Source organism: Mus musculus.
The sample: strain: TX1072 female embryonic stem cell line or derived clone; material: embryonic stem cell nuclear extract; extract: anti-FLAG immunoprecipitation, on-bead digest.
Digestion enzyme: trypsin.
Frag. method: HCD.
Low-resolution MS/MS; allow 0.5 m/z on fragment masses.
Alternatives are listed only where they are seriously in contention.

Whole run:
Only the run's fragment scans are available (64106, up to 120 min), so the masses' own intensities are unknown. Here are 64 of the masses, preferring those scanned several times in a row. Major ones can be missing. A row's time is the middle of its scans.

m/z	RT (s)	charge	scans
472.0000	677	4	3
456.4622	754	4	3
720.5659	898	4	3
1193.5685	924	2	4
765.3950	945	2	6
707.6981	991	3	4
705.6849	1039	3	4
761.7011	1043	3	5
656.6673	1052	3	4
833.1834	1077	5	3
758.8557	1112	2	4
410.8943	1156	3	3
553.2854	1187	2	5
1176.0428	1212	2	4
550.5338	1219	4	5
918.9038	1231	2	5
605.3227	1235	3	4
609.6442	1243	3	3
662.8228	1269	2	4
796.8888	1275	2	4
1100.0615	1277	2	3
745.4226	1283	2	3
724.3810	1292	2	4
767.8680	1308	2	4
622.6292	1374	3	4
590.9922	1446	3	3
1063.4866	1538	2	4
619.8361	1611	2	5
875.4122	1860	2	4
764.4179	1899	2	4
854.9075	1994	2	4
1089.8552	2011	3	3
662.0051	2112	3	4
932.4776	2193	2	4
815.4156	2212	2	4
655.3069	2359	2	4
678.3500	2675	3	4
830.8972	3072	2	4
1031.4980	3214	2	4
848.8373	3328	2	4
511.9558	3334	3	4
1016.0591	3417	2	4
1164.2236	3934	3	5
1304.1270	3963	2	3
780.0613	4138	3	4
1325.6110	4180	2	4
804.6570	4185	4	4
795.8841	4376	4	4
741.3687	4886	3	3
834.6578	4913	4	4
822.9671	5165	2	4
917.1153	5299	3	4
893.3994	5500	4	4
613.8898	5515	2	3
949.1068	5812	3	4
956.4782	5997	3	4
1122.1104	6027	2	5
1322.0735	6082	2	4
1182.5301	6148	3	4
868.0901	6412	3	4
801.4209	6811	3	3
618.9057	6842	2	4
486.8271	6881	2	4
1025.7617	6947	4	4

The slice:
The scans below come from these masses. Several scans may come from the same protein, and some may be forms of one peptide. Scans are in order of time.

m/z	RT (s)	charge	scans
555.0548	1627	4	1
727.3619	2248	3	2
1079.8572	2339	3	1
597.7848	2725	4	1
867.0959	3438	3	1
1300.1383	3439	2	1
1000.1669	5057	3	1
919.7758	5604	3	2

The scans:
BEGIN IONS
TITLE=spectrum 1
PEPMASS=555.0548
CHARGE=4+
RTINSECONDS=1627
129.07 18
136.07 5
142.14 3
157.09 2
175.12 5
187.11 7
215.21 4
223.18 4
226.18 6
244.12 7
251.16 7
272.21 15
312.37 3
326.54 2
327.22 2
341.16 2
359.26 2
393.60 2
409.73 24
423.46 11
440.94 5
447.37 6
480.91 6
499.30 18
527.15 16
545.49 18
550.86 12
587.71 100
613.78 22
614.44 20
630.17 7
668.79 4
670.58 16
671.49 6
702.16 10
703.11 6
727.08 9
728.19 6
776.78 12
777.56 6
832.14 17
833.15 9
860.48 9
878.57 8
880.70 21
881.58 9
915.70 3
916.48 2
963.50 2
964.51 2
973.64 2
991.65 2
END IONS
Annotated peaks: {"y1": 175.12, "y7(2+)": 423.46, "y8(2+)": 480.91, "y9(2+)": 545.49, "y10(2+)": 613.78, "y10(3+)": 409.73, "y11(2+)": 670.58, "y11(3+)": 447.37, "y12(2+)": 727.08, "y14(2+)": 832.14, "y15(2+)": 880.70, "y15(3+)": 587.71, "y16(3+)": 630.17, "y18(3+)": 702.16, "b2": 215.21, "b8": 878.57, "b9": 991.65, "y1-H2O": 157.09, "b8-H2O": 860.48, "b9-H2O": 973.64, "a2": 187.11, "prec-H2O(4+)": 550.86}
Possible sequences: {"LTDKPPLLIHEDNSARIER": "99%"}
Protein: Protein Shroom2 (Shroom2, A2ALU4)

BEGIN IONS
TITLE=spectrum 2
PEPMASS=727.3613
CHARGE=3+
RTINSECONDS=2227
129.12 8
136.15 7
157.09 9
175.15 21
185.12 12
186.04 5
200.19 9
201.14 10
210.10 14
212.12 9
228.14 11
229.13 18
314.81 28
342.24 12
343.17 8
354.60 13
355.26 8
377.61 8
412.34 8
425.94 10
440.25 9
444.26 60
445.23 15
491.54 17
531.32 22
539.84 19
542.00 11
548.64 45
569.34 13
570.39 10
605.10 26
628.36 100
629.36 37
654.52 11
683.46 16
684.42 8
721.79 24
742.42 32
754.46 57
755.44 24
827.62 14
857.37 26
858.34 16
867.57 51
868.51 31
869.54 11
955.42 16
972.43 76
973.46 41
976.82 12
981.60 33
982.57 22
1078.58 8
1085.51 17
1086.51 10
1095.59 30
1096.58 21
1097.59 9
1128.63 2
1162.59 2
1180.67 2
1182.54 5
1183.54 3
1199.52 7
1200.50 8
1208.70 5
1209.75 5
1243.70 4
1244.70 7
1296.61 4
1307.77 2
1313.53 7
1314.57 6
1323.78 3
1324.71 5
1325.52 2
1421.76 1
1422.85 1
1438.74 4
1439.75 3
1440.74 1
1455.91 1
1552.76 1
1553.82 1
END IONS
Annotated peaks: {"y1": 175.15, "y4": 444.26, "y5": 531.32, "y6": 628.36, "y6(2+)": 314.81, "y7": 742.42, "y8": 857.37, "y9": 972.43, "y10": 1085.51, "y11": 1199.52, "y12": 1313.53, "b2": 185.12, "b4": 440.25, "b5": 569.34, "b6": 683.46, "b6(2+)": 342.24, "b7": 754.46, "b7(2+)": 377.61, "b8": 867.57, "b9": 981.60, "b9(2+)": 491.54, "b10": 1095.59, "b10(2+)": 548.64, "b11": 1208.70, "b11(2+)": 605.10, "b12": 1323.78, "b13": 1438.74, "b14": 1552.76, "y9-NH3": 955.42, "y11-NH3": 1182.54, "y12-NH3": 1296.61, "b10-NH3": 1078.58, "b13-NH3": 1421.76, "a4": 412.34, "a2 or y1-H2O": 157.09, "prec-H2O(3+)": 721.79, "y4 13C": 445.23, "y6 13C": 629.36, "b6 13C": 684.42, "b7 13C": 755.44, "y8 13C": 858.34, "b8 13C": 868.51, "y9 13C": 973.46, "b9 13C": 982.57, "y10 13C": 1086.51, "b10 13C": 1096.58, "y11-NH3 13C": 1183.54, "y12 13C": 1314.57, "b13-NH3 13C": 1422.85, "b13 13C": 1439.75, "b14 13C": 1553.82}
Possible sequences: {"LARVENALNNLDDNPSPGDR": "99%"}
Protein: Protein Shroom2 (Shroom2, A2ALU4)

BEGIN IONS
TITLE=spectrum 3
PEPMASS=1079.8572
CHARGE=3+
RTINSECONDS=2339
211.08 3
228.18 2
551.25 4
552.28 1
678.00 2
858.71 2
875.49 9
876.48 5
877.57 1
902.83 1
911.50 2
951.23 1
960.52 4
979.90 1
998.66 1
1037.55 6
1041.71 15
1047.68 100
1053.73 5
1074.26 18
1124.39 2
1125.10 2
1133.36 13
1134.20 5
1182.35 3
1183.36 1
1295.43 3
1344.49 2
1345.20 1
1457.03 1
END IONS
Annotated peaks: {"y8": 875.49, "y25(2+)": 1344.49, "b2": 228.18, "b5": 551.25, "b9": 998.66, "b2-NH3": 211.08, "b22-H3PO4(2+)": 1133.36, "prec-H3PO4(3+)": 1047.68, "prec-H2O(3+)": 1074.26, "b5 13C": 552.28, "y8 13C": 876.48}
Possible sequences: {"ARPPEPRPPSTPAPPVRDSCSS[+79.9663]PPSLNYGK": "50%", "ARPPEPRPPST[+79.9663]PAPPVRDSCSSPPSLNYGK": "10%", "ARPPEPRPPSTPAPPVRDS[+79.9663]CSSPPSLNYGK": "10%", "ARPPEPRPPSTPAPPVRDSCS[+79.9663]SPPSLNYGK": "10%"}
Protein: Protein Shroom2 (Shroom2, A2ALU4), if the peptide is right

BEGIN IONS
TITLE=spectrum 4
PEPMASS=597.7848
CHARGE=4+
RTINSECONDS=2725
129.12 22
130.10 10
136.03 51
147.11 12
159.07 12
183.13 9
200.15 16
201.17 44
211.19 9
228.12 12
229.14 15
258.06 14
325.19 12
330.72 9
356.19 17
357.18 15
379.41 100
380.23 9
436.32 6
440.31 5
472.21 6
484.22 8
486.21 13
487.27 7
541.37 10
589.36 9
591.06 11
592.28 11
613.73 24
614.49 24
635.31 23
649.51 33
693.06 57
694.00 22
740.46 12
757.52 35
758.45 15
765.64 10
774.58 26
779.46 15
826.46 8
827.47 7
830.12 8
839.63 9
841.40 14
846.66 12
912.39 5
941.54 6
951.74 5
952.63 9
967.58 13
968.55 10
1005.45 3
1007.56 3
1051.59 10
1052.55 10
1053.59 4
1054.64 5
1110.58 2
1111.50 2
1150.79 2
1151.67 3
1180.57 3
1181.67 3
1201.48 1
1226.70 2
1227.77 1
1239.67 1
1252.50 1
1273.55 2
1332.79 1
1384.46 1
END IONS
Annotated peaks: {"y1": 147.11, "y7": 826.46, "y8": 941.54, "y9": 1054.64, "y11": 1226.70, "y11(2+)": 613.73, "y12(2+)": 649.51, "y13(2+)": 693.06, "y14(2+)": 774.58, "y17(3+)": 635.31, "b2": 229.14, "b4": 486.21, "b7": 841.40, "y1-H2O": 129.12, "y3-H2O": 356.19, "y10-H2O": 1151.67, "y14-H2O(2+)": 765.64, "y15-H2O(2+)": 830.12, "y18-H2O(2+)": 1007.56, "b2-H2O": 211.19, "a2": 201.17, "immonium Y": 136.03, "y11 13C": 1227.77}
Possible sequences: {"DLQEPEEYSAGDLDHDLSVKK": "99%"}
Protein: Protein Shroom2 (Shroom2, A2ALU4)

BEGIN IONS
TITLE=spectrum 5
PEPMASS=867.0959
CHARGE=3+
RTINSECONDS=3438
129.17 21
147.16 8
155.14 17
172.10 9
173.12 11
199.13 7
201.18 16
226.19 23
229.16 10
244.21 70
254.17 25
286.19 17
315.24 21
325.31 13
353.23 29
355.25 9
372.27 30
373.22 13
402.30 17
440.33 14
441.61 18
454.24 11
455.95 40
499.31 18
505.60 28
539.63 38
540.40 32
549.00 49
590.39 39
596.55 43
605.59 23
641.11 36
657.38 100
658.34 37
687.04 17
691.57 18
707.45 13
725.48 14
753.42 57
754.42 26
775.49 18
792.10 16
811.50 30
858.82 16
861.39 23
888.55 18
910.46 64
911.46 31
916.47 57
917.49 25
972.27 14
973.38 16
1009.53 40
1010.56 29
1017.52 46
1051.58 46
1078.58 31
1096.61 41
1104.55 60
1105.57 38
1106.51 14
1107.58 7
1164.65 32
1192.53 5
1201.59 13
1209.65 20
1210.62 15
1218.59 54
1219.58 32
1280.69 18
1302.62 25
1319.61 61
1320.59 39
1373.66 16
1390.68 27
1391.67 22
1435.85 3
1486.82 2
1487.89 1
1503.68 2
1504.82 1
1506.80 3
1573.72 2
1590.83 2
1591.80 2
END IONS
Annotated peaks: {"y1": 147.16, "y2": 244.21, "y3": 315.24, "y4": 402.30, "y6": 590.39, "y7": 753.42, "y8": 916.47, "y9": 1017.52, "y10": 1104.55, "y11": 1218.59, "y12": 1319.61, "y13": 1390.68, "y14": 1503.68, "y15": 1590.83, "y19(2+)": 972.27, "b3": 372.27, "b6": 657.38, "b8": 811.50, "b9": 910.46, "b9(2+)": 455.95, "b10": 1009.53, "b10(2+)": 505.60, "b11": 1096.61, "b11(2+)": 549.00, "b12": 1209.65, "b12(2+)": 605.59, "b13": 1280.69, "b13(2+)": 641.11, "b14(2+)": 691.57, "b16(2+)": 792.10, "y2-H2O": 226.19, "y11-NH3": 1201.59, "y12-NH3": 1302.62, "y13-NH3": 1373.66, "y13-H2O(2+)": 687.04, "b3-NH3": 355.25, "b11-H2O": 1078.58, "b12-NH3": 1192.53, "b12-H2O(2+)": 596.55, "a2": 229.16, "y1-H2O or b2(2+)": 129.17, "prec-H2O(3+)": 861.39, "b6 13C": 658.34, "b9 13C": 911.46, "y8 13C": 917.49, "b10 13C": 1010.56, "y10 13C": 1105.57, "b12 13C": 1210.62, "y11 13C": 1219.58, "y12 13C": 1320.59, "y13 13C": 1391.67, "y14 13C": 1504.82, "y15 13C": 1591.80}
Possible sequences: {"KQDPGMPGVVSLATNSTYYSTSAPK": "99%"}
Protein: Protein Shroom2 (Shroom2, A2ALU4)

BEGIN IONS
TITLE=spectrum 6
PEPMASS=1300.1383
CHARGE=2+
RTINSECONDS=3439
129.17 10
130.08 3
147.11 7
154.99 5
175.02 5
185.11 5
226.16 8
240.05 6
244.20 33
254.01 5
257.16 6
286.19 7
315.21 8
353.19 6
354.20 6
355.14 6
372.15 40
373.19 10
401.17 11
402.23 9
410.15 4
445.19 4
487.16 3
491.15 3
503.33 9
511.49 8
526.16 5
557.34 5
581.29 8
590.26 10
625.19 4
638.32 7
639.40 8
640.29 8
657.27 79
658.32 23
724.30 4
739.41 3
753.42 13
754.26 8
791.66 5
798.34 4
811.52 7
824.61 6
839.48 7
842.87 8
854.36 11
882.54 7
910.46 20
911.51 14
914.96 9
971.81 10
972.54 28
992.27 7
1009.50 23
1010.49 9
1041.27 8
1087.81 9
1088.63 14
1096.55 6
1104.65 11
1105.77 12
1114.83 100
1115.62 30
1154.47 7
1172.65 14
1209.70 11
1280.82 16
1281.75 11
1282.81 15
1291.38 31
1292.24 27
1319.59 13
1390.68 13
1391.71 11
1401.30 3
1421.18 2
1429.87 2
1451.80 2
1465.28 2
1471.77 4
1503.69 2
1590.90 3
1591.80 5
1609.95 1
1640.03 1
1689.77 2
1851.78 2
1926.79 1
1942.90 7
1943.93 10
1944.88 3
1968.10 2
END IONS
Same neutral mass as scan 5, in a different charge state and at about the same time. Shared peaks include scan 5's y4, y6, y7, y10, y12, y13, y14 and y15.
Annotated peaks: {"y1": 147.11, "y2": 244.20, "y3": 315.21, "y4": 402.23, "y5": 503.33, "y6": 590.26, "y7": 753.42, "y10": 1104.65, "y12": 1319.59, "y13": 1390.68, "y14": 1503.69, "y15": 1590.90, "y16": 1689.77, "y19": 1942.90, "y22(2+)": 1114.83, "b2": 257.16, "b3": 372.15, "b5": 526.16, "b6": 657.27, "b8": 811.52, "b9": 910.46, "b10": 1009.50, "b11": 1096.55, "b12": 1209.70, "b13": 1280.82, "y1-H2O": 129.17, "y2-H2O": 226.16, "y22-H2O(2+)": 1105.77, "b2-NH3": 240.05, "b3-NH3": 355.14, "b6-H2O": 639.40, "b6-NH3": 640.29, "a9": 882.54, "prec-H2O(2+)": 1291.38, "b3 13C": 373.19, "b6 13C": 658.32, "b9 13C": 911.51, "b10 13C": 1010.49, "b13 13C": 1281.75, "y13 13C": 1391.71, "y19 13C": 1943.93}
Possible sequences: {"KQDPGMPGVVSLATNSTYYSTSAPK": "99%"}
Protein: Protein Shroom2 (Shroom2, A2ALU4)

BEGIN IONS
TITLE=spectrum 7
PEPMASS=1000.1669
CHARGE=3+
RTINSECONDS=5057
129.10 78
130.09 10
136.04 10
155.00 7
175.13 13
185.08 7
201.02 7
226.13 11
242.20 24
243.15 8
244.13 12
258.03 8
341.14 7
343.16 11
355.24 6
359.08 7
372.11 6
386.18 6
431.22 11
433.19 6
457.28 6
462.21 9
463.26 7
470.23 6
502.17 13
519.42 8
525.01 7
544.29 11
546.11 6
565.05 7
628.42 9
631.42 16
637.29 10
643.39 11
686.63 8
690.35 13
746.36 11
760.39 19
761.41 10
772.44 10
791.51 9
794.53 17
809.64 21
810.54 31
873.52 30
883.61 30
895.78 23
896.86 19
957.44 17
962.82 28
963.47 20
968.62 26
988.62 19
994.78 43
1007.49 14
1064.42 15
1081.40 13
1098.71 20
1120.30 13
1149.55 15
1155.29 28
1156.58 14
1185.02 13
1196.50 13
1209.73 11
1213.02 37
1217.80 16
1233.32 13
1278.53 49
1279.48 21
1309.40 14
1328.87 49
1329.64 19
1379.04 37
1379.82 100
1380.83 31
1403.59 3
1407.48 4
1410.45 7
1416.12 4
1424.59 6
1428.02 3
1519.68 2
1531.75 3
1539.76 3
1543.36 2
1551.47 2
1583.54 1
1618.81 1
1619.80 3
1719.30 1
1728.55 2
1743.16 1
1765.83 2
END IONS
Annotated peaks: {"y1": 175.13, "y3": 431.22, "y4": 502.17, "y5": 631.42, "y6": 760.39, "y7": 873.52, "y9": 1149.55, "y13": 1618.81, "y14": 1765.83, "y14(2+)": 883.61, "y18(2+)": 1098.71, "y19(2+)": 1155.29, "y20(2+)": 1213.02, "y22(2+)": 1328.87, "y23(2+)": 1379.04, "y24(3+)": 962.82, "b2": 242.20, "b3": 343.16, "b6": 690.35, "b17(2+)": 1007.49, "b19(2+)": 1120.30, "b20(2+)": 1185.02, "b14-H2O(2+)": 794.53, "y16(2+) or y8-H2O": 968.62, "y10 or y21(2+)": 1278.53, "immonium Y": 136.04}
Possible sequences: {"IKTTMDLMEGIFPKDEYLLEEAQQR": "99%"}
Protein: Protein Shroom2 (Shroom2, A2ALU4)

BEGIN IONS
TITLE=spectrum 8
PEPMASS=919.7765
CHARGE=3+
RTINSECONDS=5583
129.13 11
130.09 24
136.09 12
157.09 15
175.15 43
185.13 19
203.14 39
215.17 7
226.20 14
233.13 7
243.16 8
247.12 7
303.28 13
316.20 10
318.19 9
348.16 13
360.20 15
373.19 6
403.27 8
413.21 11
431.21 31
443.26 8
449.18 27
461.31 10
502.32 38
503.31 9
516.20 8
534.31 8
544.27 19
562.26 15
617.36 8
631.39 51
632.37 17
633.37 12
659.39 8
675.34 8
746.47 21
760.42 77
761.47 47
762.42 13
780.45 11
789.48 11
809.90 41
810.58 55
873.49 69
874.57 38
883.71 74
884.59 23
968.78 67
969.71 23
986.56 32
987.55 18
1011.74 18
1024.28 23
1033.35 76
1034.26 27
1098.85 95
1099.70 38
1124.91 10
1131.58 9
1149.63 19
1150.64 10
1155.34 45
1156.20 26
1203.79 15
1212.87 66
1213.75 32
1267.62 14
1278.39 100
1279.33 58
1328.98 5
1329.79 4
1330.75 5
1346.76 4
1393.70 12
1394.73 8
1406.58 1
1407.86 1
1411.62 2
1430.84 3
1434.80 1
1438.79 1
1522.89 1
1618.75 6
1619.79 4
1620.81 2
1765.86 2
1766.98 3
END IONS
Against scan 7, the neutral mass is about 241.17 Da lighter. The peaks in common include scan 7's y9, y13, y14, y14(2+), y18(2+), y19(2+), y20(2+) and y22(2+). Shifted by that mass: that scan's b6 to 449.18 (b4 here).
Annotated peaks: {"y1": 175.15, "y2": 303.28, "y3": 431.21, "y4": 502.32, "y5": 631.39, "y6": 760.42, "y7": 873.49, "y8": 986.56, "y9": 1149.63, "y11": 1393.70, "y13": 1618.75, "y13(2+)": 809.90, "y14": 1765.86, "y14(2+)": 883.71, "y16(2+)": 968.78, "y17(2+)": 1033.35, "y18(2+)": 1098.85, "y19(2+)": 1155.34, "y20(2+)": 1212.87, "y21(2+)": 1278.39, "y22(2+)": 1328.98, "b2": 203.14, "b4": 449.18, "b5": 562.26, "y1-H2O": 157.09, "y3-H2O": 413.21, "y9-H2O": 1131.58, "y17-H2O(2+)": 1024.28, "y20-H2O(2+)": 1203.79, "b2-H2O": 185.13, "b5-H2O": 544.27, "b6-H2O": 675.34, "b12-H2O": 1346.76, "b3-H2O or y5(2+)": 316.20, "a5 or y13-H2O(3+)": 534.31, "immonium Y": 136.09, "y4 13C": 503.31, "y5 13C": 632.37, "y7 13C": 874.57, "y8 13C": 987.55, "y9 13C": 1150.64, "y11 13C": 1394.73, "y13 13C": 1619.79, "y14 13C": 1766.98}
Possible sequences: {"TTMDLMEGIFPKDEYLLEEAQQR": "99%"}
Protein: Protein Shroom2 (Shroom2, A2ALU4)

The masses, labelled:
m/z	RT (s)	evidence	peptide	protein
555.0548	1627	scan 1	LTDKPPLLIHEDNSARIER	Shroom2
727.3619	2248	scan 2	LARVENALNNLDDNPSPGDR	Shroom2
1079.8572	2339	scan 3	ARPPEPRPPSTPAPPVRDSCSS[+79.9663]PPSLNYGK (only a guess)	Shroom2, if the peptide is right
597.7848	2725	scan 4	DLQEPEEYSAGDLDHDLSVKK	Shroom2
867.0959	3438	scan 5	KQDPGMPGVVSLATNSTYYSTSAPK	Shroom2
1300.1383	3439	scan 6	KQDPGMPGVVSLATNSTYYSTSAPK	Shroom2
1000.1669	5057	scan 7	IKTTMDLMEGIFPKDEYLLEEAQQR	Shroom2
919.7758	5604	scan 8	TTMDLMEGIFPKDEYLLEEAQQR	Shroom2

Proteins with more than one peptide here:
- Scans 1, 2, 4, 5, 6, 7 and 8: 6 peptides of Protein Shroom2 (Shroom2, A2ALU4). These scans cover residues 1051-1069, 1208-1232, 1249-1273, 1282-1302 and 1374-1393 of its 1481 residues. Scan 3 may belong here too.